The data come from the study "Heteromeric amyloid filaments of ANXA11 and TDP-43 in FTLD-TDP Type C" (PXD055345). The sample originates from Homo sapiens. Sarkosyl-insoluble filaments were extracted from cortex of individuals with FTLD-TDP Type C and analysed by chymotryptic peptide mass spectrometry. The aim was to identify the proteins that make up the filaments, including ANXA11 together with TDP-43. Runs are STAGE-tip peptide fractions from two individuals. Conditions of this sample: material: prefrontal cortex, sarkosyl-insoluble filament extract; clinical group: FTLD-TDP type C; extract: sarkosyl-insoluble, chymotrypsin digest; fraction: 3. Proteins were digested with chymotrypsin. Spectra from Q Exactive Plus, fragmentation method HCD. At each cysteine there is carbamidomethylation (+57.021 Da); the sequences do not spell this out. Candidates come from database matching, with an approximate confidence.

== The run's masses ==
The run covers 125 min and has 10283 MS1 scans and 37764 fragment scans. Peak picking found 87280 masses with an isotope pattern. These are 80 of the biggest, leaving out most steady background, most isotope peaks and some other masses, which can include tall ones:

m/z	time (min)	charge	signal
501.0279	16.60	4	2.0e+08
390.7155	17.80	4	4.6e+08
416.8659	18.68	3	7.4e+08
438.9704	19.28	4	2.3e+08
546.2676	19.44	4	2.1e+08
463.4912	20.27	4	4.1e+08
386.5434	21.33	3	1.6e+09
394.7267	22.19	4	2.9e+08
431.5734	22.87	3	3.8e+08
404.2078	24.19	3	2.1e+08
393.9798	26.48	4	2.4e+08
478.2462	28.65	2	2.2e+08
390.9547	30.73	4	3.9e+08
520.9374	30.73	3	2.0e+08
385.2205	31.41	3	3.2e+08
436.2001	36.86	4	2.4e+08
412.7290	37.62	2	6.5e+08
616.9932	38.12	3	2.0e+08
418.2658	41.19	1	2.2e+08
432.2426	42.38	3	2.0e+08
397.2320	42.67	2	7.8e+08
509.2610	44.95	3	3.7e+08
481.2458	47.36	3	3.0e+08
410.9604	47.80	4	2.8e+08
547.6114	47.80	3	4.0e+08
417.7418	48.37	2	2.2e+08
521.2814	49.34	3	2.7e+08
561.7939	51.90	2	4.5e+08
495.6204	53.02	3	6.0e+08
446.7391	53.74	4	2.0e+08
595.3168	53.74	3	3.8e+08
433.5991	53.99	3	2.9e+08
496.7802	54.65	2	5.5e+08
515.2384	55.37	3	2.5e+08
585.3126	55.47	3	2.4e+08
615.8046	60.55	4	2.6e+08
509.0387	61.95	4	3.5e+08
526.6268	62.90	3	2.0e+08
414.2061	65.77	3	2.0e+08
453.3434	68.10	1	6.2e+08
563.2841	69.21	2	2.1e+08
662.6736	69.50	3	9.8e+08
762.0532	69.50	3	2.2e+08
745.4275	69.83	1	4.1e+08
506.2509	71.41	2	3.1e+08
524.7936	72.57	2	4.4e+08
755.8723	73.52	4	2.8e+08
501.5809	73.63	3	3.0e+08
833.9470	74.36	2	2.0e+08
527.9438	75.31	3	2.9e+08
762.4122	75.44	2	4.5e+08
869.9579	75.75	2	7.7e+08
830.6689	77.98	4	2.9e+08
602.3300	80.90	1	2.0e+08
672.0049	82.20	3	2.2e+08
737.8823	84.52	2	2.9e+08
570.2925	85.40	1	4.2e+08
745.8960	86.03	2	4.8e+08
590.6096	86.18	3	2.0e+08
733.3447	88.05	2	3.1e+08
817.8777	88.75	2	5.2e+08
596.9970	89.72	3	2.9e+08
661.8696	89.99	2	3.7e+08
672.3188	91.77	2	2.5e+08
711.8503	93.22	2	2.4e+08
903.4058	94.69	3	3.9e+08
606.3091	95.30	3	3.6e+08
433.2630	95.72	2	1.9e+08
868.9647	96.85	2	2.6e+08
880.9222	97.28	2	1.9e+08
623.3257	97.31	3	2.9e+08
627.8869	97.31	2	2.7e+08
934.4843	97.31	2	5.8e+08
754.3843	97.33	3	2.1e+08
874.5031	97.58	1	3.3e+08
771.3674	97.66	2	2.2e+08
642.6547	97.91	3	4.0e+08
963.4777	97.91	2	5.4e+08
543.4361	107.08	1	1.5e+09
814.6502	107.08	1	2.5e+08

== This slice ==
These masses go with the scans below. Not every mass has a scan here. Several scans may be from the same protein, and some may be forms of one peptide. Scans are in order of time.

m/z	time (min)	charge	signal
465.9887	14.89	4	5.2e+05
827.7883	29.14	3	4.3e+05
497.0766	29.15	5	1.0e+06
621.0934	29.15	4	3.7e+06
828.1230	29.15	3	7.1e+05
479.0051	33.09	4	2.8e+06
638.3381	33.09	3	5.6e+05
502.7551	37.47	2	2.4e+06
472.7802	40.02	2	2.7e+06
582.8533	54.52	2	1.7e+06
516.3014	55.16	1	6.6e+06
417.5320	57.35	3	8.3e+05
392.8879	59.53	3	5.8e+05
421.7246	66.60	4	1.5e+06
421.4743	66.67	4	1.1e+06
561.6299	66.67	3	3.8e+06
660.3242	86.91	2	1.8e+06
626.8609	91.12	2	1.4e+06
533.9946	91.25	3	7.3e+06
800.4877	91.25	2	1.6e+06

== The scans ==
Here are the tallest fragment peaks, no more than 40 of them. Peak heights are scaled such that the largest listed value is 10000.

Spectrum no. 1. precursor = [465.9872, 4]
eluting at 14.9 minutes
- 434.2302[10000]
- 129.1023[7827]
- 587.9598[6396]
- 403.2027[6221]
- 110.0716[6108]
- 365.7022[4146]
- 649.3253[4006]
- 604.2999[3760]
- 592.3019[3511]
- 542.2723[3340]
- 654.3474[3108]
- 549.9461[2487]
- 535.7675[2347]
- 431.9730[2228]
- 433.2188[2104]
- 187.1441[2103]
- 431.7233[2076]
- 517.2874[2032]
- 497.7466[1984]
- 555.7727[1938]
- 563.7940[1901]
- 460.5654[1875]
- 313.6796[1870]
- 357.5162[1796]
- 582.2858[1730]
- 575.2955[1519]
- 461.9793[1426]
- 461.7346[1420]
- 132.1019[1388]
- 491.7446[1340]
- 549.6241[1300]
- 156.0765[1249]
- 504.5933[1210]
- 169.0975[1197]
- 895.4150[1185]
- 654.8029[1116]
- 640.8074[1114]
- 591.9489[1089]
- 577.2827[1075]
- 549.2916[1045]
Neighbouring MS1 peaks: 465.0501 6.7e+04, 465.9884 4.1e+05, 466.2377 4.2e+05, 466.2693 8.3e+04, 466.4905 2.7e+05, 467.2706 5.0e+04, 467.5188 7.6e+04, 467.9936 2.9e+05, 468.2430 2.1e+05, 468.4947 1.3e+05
Leading candidate: VNFRHPQDAREARQH
Certainty: 0.99
Other contenders: none
Explained peaks: y1 = 156.0765; y7^2 = 434.2302; y8^2 = 491.7446; y9^2 = 555.7727; y10^2 = 604.2999; y10^3 = 403.2027; y13^3 = 549.9461; y14^3 = 587.9598; b4 = 517.2874; b5 = 654.3474; b8^2 = 497.7466; b7-NH3^2 = 431.7233; precursor-NH3^4 = 461.7346; imm(H) = 110.0716

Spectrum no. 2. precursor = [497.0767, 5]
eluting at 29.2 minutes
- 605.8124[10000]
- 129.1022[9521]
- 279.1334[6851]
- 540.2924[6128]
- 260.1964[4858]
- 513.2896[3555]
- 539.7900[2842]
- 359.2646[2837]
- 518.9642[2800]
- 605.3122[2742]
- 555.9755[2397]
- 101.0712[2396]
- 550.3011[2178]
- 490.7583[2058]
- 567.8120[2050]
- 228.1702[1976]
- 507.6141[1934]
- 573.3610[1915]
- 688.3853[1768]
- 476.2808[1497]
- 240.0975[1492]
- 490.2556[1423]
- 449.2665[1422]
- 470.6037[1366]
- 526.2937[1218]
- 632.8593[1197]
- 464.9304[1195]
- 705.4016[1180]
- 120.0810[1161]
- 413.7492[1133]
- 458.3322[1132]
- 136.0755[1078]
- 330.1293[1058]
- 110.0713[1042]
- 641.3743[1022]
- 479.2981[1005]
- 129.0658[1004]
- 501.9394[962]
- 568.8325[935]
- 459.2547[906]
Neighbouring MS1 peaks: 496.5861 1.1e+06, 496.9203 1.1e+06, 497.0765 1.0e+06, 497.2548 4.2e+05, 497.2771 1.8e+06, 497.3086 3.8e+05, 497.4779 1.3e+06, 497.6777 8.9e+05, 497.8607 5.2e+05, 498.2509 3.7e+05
Leading candidate: RAKKDNLAKQQQQQQN[+0.9840]DVVKL
Certainty: 0.85
Other contenders: none
Explained peaks: y2 = 260.1964; y3 = 359.2646; y4 = 458.3322; y5 = 573.3610; y6 = 688.3853; b7^2 = 413.7492; b8^2 = 449.2665; b11^2 = 641.3743; b12^2 = 705.4016; b12^3 = 470.6037; b13^3 = 513.2896; b14^3 = 555.9755; b10-NH3^2 = 568.8325; b11-NH3^2 = 632.8593; internal N[+0.9840]DV = 330.1293; imm(Q) = 101.0712

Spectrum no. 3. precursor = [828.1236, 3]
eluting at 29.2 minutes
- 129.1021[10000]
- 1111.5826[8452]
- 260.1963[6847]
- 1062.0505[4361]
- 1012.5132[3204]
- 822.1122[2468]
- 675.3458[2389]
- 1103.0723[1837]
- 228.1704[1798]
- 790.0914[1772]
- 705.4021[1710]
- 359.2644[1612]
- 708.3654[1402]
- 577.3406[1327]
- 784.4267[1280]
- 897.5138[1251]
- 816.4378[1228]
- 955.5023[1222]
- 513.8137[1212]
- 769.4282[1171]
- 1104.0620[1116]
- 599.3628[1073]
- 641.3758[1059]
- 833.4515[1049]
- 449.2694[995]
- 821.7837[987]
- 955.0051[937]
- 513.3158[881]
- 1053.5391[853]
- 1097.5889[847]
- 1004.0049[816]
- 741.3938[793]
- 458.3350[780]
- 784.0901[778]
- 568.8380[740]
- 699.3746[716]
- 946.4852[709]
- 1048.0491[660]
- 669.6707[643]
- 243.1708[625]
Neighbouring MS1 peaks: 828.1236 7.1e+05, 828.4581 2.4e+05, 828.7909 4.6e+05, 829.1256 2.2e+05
Leading candidate: RAKKDNLAKQQQQQQN[+0.9840]DVVKL via the M+1 peak
Certainty: 0.70
Other contenders: RAKKDNLAKQQQQQQ[+0.9840]NDVVKL via the M+1 peak [0.20]
Explained peaks (best match): y2 = 260.1963; y3 = 359.2644; y4 = 458.3350; y7 = 816.4378; b5 = 599.3628; b8 = 897.5138; b8^2 = 449.2694; b9^2 = 513.3158; b10^2 = 577.3406; b11^2 = 641.3758; b12^2 = 705.4021; b13^2 = 769.4282; b14^2 = 833.4515; b16^2 = 955.0051; b17^2 = 1012.5132; b18^2 = 1062.0505; b19^2 = 1111.5826; y2-NH3 = 243.1708; b10-NH3^2 = 568.8380; b16-NH3^2 = 946.4852; b17-NH3^2 = 1004.0049; b18-NH3^2 = 1053.5391; b19-NH3^2 = 1103.0723; precursor-H2O^3 = 821.7837; precursor-NH3^3 = 822.1122; internal VK = 228.1704; b9^2+i = 513.8137; b16^2+i = 955.5023

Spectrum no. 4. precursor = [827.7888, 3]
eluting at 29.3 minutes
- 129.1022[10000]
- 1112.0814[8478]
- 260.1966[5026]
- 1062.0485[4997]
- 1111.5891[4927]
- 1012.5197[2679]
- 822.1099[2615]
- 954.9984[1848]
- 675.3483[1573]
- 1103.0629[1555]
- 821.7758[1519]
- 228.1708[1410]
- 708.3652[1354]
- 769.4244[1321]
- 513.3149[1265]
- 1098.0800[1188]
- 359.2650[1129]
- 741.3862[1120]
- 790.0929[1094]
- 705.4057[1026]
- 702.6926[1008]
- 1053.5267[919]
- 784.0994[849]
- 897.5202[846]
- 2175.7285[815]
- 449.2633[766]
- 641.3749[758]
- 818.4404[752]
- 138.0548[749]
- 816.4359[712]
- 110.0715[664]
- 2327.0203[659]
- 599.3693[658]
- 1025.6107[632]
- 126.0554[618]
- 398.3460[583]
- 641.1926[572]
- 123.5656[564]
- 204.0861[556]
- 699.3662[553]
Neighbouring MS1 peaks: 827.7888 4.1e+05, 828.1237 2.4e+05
The same neutral mass as scan 2, in a different charge state and at about the same time. Shared peaks include that scan's b8^2, b11^2, b12^2, y2 and y3.
Leading candidate: RAKKDNLAKQQQQQQN[+0.9840]DVVKL
Certainty: 0.80
Other contenders: RAKKDNLAKQQQQQQ[+0.9840]NDVVKL [0.15]
Too few site-determining ions to place the modification firmly.
Explained peaks (best match): y2 = 260.1966; y3 = 359.2650; y7 = 816.4359; b5 = 599.3693; b8 = 897.5202; b8^2 = 449.2633; b9 = 1025.6107; b9^2 = 513.3149; b11^2 = 641.3749; b12^2 = 705.4057; b13^2 = 769.4244; b16^2 = 954.9984; b17^2 = 1012.5197; b18^2 = 1062.0485; b19^2 = 1111.5891; b18-NH3^2 = 1053.5267; b19-NH3^2 = 1103.0629; precursor-H2O^3 = 821.7758; precursor-NH3^3 = 822.1099; internal VK = 228.1708; b19^2+i = 1112.0814

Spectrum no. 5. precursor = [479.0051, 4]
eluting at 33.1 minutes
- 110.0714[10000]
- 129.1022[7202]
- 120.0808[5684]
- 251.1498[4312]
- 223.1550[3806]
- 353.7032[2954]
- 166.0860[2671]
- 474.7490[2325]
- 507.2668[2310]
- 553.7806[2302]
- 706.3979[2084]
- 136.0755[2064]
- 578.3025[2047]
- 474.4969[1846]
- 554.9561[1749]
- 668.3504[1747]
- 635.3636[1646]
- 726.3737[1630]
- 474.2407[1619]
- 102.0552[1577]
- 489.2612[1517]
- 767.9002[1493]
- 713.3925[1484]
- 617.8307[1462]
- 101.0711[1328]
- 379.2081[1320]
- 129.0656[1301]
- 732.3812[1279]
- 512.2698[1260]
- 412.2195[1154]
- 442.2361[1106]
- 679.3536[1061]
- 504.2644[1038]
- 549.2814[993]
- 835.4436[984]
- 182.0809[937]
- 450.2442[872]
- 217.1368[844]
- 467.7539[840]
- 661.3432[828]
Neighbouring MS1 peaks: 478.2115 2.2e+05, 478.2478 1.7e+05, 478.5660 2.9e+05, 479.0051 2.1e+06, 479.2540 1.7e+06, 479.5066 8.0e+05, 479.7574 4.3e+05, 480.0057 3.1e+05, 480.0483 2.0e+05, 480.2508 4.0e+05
Leading candidate: HLGAAGATKEAAEAGRKQF
Certainty: 0.99
Other contenders: none
Explained peaks: y1 = 166.0860; y5 = 635.3636; y6 = 706.3979; y6^2 = 353.7032; y7 = 835.4436; y9^2 = 489.2612; y10^2 = 553.7806; y11^2 = 617.8307; y11^3 = 412.2195; y12^2 = 668.3504; y14^2 = 732.3812; y15^2 = 767.9002; y15^3 = 512.2698; y17^3 = 554.9561; b2 = 251.1498; b4 = 379.2081; b5 = 450.2442; b6 = 507.2668; b7 = 578.3025; b8 = 679.3536; b11^2 = 504.2644; b8-H2O = 661.3432; a2 = 223.1550; precursor-H2O^4 = 474.4969; precursor-NH3^4 = 474.7490; internal GA = 129.0656; imm(Q) = 101.0711; imm(E) = 102.0552; imm(H) = 110.0714; imm(F) = 120.0808

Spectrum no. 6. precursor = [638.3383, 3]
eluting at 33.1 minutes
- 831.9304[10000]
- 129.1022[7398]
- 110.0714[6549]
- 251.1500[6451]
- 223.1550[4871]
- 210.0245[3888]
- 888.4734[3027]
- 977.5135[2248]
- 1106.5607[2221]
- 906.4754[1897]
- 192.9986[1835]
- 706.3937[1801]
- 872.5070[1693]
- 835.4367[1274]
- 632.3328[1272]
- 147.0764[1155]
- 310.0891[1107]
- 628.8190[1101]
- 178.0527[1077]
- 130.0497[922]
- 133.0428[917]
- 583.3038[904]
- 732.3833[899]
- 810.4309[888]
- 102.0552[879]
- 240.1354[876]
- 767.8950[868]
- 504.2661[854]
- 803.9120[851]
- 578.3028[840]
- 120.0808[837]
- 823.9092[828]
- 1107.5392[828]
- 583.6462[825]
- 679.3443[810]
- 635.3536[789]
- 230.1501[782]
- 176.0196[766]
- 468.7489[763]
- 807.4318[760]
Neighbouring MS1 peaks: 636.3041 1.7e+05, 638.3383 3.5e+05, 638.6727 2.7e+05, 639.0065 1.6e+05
The same neutral mass as scan 5, at another charge and at about the same time. Recurring here: that scan's b7, b8, b11^2, y5, y6, y7, y14^2 and y15^2.
Leading candidate: HLGAAGATKEAAEAGRKQF
Certainty: 0.99
Other contenders: none
Explained peaks: y5 = 635.3536; y6 = 706.3937; y7 = 835.4367; y8 = 906.4754; y9 = 977.5135; y10 = 1106.5607; y14^2 = 732.3833; y15^2 = 767.8950; y17^2 = 831.9304; y18^2 = 888.4734; b2 = 251.1500; b7 = 578.3028; b8 = 679.3443; b9 = 807.4318; b10^2 = 468.7489; b11^2 = 504.2661; b17^2 = 810.4309; a2 = 223.1550; precursor-H2O^3 = 632.3328; internal TK = 230.1501; imm(E) = 102.0552; imm(H) = 110.0714; imm(F) = 120.0808

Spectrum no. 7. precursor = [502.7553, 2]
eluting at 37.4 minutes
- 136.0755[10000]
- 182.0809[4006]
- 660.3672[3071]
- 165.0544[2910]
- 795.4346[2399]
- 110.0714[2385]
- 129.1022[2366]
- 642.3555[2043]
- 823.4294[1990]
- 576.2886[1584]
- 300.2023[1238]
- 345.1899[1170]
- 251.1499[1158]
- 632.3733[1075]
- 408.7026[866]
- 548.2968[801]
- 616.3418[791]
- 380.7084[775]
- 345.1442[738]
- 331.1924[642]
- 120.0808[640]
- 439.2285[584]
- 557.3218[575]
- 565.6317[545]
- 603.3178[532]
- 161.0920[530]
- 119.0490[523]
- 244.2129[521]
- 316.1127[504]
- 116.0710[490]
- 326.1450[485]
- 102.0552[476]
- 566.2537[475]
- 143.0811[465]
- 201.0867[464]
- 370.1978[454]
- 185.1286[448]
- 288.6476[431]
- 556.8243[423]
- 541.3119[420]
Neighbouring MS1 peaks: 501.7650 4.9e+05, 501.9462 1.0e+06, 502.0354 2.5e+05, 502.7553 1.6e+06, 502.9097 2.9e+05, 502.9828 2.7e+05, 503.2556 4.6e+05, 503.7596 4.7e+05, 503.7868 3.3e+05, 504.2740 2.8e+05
Leading candidate: RTITSTYY
Certainty: 0.90
Other contenders: none
Explained peaks: y1 = 182.0809; y2 = 345.1442; b6 = 660.3672; b7 = 823.4294; b5-H2O = 541.3119; b6-H2O = 642.3555; a6 = 632.3733; a7 = 795.4346; imm(Y) = 136.0755

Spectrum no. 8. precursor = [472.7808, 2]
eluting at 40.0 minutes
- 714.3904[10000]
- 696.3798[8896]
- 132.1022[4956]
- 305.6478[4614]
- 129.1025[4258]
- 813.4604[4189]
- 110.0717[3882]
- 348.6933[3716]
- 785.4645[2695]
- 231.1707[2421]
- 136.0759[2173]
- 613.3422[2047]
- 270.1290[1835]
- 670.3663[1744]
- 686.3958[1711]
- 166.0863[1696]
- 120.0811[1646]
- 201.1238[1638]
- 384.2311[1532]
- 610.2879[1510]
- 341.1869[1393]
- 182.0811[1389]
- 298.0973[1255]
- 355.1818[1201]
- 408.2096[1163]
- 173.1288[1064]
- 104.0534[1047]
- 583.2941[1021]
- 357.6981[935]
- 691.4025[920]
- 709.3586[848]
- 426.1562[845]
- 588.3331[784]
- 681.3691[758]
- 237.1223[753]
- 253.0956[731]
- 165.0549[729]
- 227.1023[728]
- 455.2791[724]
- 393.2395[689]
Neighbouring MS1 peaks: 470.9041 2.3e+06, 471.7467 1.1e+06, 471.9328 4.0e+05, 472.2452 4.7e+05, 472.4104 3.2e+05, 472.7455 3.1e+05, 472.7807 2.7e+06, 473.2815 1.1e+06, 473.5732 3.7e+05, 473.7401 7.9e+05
Leading candidate: LGRAGSATVL
Certainty: 0.85
Other contenders: LQRNTTVL [0.05]
Different peptides fit this precursor.
Explained peaks (best match): y1 = 132.1022; y2 = 231.1707; b7 = 613.3422; b8 = 714.3904; b8^2 = 357.6981; b9 = 813.4604; b8-H2O = 696.3798; b8-H2O^2 = 348.6933; a8 = 686.3958; a9 = 785.4645; internal TV-CO = 173.1288; internal TV = 201.1238

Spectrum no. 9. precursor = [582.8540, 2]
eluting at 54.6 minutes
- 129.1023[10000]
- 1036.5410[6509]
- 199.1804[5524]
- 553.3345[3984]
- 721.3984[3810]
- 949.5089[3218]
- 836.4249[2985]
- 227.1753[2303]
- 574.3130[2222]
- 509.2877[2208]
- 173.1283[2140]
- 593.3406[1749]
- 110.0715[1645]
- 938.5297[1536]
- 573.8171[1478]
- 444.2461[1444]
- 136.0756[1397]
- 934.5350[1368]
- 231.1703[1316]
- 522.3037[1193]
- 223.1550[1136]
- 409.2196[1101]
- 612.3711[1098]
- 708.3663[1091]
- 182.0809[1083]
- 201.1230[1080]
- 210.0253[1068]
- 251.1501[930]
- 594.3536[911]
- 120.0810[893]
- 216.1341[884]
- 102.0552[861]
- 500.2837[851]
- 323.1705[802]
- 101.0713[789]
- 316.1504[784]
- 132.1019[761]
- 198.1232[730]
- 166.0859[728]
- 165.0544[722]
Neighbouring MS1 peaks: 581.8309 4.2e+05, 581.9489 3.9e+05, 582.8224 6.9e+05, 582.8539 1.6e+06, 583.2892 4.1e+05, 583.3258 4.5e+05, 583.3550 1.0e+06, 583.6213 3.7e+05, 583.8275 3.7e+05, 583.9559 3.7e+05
Leading candidate: IIEKQPPQVL
Certainty: 0.90
Other contenders: none
Explained peaks: y1 = 132.1019; y2 = 231.1703; y5 = 553.3345; y8 = 938.5297; b2 = 227.1753; b5 = 612.3711; b8 = 934.5350; a2 = 199.1804; internal QPP = 323.1705; imm(Q) = 101.0713; imm(E) = 102.0552
Another precursor seems to contribute: KSLDQAISRF/2 at m/z 582.82, with y1 = 166.0859; b2 = 216.1341; y3 = 409.2196; b4 = 444.2461; y4 = 522.3037; y5 = 593.3406; y6 = 721.3984; y7 = 836.4249; y8 = 949.5089; y9 = 1036.5410

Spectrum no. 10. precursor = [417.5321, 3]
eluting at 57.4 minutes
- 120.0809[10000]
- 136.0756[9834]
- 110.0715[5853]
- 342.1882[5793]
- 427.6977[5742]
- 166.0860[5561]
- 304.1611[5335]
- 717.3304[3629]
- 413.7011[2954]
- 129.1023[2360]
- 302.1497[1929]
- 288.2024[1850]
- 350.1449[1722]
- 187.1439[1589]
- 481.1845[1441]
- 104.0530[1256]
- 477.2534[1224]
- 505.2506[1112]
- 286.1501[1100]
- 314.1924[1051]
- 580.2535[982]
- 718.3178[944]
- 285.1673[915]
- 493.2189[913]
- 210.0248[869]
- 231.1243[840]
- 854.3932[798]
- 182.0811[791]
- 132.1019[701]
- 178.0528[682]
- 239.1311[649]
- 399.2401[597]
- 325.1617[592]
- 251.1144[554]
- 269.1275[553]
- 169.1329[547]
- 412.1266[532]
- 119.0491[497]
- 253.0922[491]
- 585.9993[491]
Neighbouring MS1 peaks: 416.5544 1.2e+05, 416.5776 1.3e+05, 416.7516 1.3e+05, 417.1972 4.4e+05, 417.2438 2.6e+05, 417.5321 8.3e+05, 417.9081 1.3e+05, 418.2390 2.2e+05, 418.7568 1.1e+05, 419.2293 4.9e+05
Leading candidate: RQGYPDHMVF via the M+1 peak
Certainty: 0.99
Other contenders: none
Explained peaks: y1 = 166.0860; b2 = 285.1673; b3 = 342.1882; b4 = 505.2506; b6 = 717.3304; b7 = 854.3932; b7^2 = 427.6977; b8^2 = 493.2189; b3-NH3 = 325.1617; a3 = 314.1924; a4 = 477.2534; internal DH = 253.0922; internal PDH = 350.1449; internal PDHM = 481.1845; internal PDHMV = 580.2535; imm(M) = 104.0530; imm(H) = 110.0715; imm(F) = 120.0809; imm(Y) = 136.0756

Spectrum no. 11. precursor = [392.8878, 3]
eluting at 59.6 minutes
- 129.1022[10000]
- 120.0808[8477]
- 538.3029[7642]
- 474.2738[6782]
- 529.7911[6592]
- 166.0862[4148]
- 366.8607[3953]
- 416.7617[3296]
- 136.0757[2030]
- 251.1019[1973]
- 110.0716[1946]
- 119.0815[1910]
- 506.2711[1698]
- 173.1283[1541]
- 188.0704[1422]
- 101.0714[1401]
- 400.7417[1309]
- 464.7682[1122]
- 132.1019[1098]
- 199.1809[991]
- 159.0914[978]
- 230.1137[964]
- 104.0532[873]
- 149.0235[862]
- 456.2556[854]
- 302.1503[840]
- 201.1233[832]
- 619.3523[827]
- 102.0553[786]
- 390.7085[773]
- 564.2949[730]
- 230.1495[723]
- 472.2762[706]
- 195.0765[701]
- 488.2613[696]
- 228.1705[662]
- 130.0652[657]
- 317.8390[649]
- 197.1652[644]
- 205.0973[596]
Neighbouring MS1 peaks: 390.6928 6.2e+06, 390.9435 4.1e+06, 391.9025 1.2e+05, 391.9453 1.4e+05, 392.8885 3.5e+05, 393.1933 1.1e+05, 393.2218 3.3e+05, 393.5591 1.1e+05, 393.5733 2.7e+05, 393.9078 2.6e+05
Leading candidate: TQDRLQRLF
Certainty: 0.99
Other contenders: none
Explained peaks: y1 = 166.0862; y6^2 = 416.7617; y7^2 = 474.2738; y8^2 = 538.3029; b2 = 230.1137; y8-NH3^2 = 529.7911; imm(Q) = 101.0714; imm(F) = 120.0808

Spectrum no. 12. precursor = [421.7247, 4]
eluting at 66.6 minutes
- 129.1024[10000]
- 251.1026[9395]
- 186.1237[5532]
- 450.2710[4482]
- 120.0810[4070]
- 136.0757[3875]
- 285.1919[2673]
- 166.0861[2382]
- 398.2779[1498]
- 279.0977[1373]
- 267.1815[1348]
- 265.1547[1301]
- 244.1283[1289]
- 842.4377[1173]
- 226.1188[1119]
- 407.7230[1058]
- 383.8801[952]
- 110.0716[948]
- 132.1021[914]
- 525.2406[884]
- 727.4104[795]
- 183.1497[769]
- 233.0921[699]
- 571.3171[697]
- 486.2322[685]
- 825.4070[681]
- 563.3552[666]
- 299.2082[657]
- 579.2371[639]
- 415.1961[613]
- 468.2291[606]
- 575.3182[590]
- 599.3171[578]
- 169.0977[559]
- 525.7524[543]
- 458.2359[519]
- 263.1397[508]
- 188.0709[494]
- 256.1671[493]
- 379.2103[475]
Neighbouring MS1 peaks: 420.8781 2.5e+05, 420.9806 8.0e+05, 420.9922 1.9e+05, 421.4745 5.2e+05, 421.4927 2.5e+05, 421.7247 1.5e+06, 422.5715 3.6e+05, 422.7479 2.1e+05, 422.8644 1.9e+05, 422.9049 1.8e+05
Leading candidate: DYDKIGKNDAIGKVF via the M+1 peak
Certainty: 0.90
Other contenders: none
Explained peaks: y1 = 166.0861; y2 = 265.1547; y4 = 450.2710; y5 = 563.3552; b2 = 279.0977; a2 = 251.1026; internal GK = 186.1237; internal DK = 244.1283; internal GKV = 285.1919; internal KIG = 299.2082; internal IGKV = 398.2779; internal GKND = 415.1961; imm(F) = 120.0810; imm(Y) = 136.0757

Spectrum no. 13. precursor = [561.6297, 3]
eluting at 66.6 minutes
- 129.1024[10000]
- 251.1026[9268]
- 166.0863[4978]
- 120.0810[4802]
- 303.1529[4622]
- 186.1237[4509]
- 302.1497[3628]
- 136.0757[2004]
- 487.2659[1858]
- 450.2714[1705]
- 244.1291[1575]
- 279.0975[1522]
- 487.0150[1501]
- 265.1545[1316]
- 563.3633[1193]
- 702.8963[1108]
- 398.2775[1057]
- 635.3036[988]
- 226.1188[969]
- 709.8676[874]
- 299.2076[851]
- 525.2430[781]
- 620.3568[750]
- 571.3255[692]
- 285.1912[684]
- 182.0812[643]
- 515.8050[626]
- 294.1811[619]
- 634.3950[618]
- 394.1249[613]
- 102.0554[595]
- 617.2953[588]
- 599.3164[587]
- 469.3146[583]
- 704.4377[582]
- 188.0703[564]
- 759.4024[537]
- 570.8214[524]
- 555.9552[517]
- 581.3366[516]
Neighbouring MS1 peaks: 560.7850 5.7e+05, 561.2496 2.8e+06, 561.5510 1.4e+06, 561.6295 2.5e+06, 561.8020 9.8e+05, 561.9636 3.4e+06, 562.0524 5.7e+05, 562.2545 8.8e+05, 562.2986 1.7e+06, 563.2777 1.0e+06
Leading candidate: DYDKIGKNDAIGKVF
Certainty: 0.99
Other contenders: none
Explained peaks: y1 = 166.0863; y2 = 265.1545; y4 = 450.2714; y6 = 634.3950; y11^2 = 581.3366; y13^2 = 702.8963; b2 = 279.0975; b3 = 394.1249; b5 = 635.3036; b13^2 = 709.8676; b14^2 = 759.4024; b5-H2O = 617.2953; a2 = 251.1026; precursor-NH3^3 = 555.9552; internal GK = 186.1237; internal DK = 244.1291; internal GKV = 285.1912; internal KIG = 299.2076; internal IGKV = 398.2775; imm(F) = 120.0810; imm(Y) = 136.0757

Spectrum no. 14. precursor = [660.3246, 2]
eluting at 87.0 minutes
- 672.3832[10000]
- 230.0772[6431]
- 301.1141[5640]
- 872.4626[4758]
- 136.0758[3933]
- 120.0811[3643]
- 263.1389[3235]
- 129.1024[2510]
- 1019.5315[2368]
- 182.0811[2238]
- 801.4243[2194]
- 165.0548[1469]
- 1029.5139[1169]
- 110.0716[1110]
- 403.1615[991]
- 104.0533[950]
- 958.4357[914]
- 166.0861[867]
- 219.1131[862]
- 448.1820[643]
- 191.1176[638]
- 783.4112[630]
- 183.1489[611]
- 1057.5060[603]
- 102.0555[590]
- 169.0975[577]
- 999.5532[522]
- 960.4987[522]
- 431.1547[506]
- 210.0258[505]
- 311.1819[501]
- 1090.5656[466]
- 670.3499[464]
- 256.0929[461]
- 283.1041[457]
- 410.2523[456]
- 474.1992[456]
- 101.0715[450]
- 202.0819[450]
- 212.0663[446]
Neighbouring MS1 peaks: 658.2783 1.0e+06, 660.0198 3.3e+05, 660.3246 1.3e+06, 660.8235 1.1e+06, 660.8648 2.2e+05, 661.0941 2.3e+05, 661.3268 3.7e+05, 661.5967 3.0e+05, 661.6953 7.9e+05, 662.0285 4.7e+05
Leading candidate: DNAFAEPGRVPF
Certainty: 0.99
Other contenders: none
Explained peaks: y1 = 166.0861; y2 = 263.1389; y6 = 672.3832; y7 = 801.4243; y8 = 872.4626; y9 = 1019.5315; y10 = 1090.5656; b2 = 230.0772; b3 = 301.1141; b4 = 448.1820; b9 = 958.4357; b10 = 1057.5060; y7-H2O = 783.4112; b2-H2O = 212.0663; b3-H2O = 283.1041; b4-NH3 = 431.1547; a2 = 202.0819; a10 = 1029.5139; internal AF-CO = 191.1176; internal AF = 219.1131; internal PGR = 311.1819; internal PGRV = 410.2523; imm(E) = 102.0555; imm(F) = 120.0811

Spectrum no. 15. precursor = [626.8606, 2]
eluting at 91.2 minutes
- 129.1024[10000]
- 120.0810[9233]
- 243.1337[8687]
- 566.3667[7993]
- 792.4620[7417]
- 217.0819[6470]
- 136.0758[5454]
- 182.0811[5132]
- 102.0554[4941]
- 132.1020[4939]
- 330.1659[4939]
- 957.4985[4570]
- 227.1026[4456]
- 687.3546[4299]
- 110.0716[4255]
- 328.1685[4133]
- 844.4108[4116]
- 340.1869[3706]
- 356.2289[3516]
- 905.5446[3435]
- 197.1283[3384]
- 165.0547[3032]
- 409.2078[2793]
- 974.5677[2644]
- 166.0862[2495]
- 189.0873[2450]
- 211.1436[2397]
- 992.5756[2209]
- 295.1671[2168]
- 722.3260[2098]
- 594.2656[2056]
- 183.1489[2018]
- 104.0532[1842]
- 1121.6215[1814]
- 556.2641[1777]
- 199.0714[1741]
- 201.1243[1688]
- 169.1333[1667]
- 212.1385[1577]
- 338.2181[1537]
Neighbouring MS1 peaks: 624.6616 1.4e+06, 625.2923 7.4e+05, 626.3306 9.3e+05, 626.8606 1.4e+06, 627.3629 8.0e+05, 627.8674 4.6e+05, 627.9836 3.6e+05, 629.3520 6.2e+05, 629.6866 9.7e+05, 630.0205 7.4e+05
Leading candidate: KVQPIPELSEL
Certainty: 0.99
Other contenders: none
Explained peaks: y1 = 132.1020; y6 = 687.3546; b3 = 356.2289; b5 = 566.3667; b7 = 792.4620; b8 = 905.5446; b9 = 992.5756; b10 = 1121.6215; y2-H2O = 243.1337; y3-H2O = 330.1659; b2-NH3 = 211.1436; b3-H2O = 338.2181; b9-H2O = 974.5677; internal IPE = 340.1869; internal PELSE = 556.2641; imm(E) = 102.0554

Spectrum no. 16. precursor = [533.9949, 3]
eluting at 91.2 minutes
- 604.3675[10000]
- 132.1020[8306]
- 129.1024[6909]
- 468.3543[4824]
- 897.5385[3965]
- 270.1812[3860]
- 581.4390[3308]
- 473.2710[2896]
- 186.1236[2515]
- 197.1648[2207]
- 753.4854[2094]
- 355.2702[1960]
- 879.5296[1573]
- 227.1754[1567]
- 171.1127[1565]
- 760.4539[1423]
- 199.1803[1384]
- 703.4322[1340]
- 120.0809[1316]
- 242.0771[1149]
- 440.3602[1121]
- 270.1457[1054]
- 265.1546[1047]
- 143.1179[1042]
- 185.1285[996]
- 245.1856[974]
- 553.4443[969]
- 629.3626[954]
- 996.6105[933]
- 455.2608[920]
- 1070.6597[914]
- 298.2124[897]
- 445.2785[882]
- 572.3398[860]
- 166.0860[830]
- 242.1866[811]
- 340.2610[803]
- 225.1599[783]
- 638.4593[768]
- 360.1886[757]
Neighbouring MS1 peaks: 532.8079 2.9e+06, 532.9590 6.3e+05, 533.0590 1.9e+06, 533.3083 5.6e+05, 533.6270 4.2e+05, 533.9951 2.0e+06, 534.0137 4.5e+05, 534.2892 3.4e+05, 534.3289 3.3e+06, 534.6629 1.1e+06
Leading candidate: KLLIIGDSGVGKSSLL
Certainty: 0.99
Other contenders: none
Explained peaks: y1 = 132.1020; y2 = 245.1856; y6 = 604.3675; y7 = 703.4322; y8 = 760.4539; b2 = 242.1866; b3 = 355.2702; b4 = 468.3543; b5 = 581.4390; b6 = 638.4593; b7 = 753.4854; b9 = 897.5385; b10 = 996.6105; y2-H2O = 227.1754; b2-NH3 = 225.1599; b9-H2O = 879.5296; a4 = 440.3602; a5 = 553.4443; internal IG-CO = 143.1179; internal IG = 171.1127; internal GK = 186.1236; internal LLI = 340.2610; internal GKSS = 360.1886

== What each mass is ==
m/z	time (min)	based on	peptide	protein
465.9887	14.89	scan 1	VNFRHPQDAREARQH	RBM15B
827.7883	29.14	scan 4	RAKKDNLAKQQQQQQN[+0.9840]DVVKL (site uncertain)	RAB35
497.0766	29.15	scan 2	RAKKDNLAKQQQQQQN[+0.9840]DVVKL	RAB35
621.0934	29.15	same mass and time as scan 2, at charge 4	RAKKDNLAKQQQQQQN[+0.9840]DVVKL	RAB35
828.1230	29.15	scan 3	RAKKDNLAKQQQQQQN[+0.9840]DVVKL via the M+1 peak (uncertain)	RAB35
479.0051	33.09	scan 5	HLGAAGATKEAAEAGRKQF	MYO18A
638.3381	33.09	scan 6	HLGAAGATKEAAEAGRKQF	MYO18A
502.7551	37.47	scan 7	RTITSTYY	RAB35
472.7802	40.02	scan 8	LGRAGSATVL	MYO18A
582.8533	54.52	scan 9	IIEKQPPQVL	STAT5B (or a close relative)
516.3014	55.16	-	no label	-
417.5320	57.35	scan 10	RQGYPDHMVF via the M+1 peak	MYO18A
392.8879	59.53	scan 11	TQDRLQRLF	MYO18A
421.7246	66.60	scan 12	DYDKIGKNDAIGKVF via the M+1 peak	SYT1
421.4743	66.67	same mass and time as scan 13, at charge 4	DYDKIGKNDAIGKVF	SYT1
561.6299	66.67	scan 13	DYDKIGKNDAIGKVF	SYT1
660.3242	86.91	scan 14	DNAFAEPGRVPF	STAT5B (or a close relative)
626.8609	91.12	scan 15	KVQPIPELSEL	MYO18A
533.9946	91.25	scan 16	KLLIIGDSGVGKSSLL	RAB35
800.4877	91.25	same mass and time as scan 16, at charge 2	KLLIIGDSGVGKSSLL	RAB35

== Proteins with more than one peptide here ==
- Scans 2, 3, 4, 7 and 16: 3 peptides of Ras-related protein Rab-35 (RAB35, Q15286). These scans cover residues 10-25, 71-78 and 170-190 of its 201 residues.
- Scans 5, 6, 8, 10, 11 and 15: 5 peptides of Unconventional myosin-XVIIIa (MYO18A, Q92614). These scans cover residues 306-316, 671-689, 815-823, 975-984 and 1109-1118 of its 2054 residues.
- Scans 9 and 14: 2 peptides of Signal transducer and activator of transcription 5B (STAT5B, P51692). These scans cover residues 333-342 and 485-496 of its 787 residues. Each could also come from a close relative.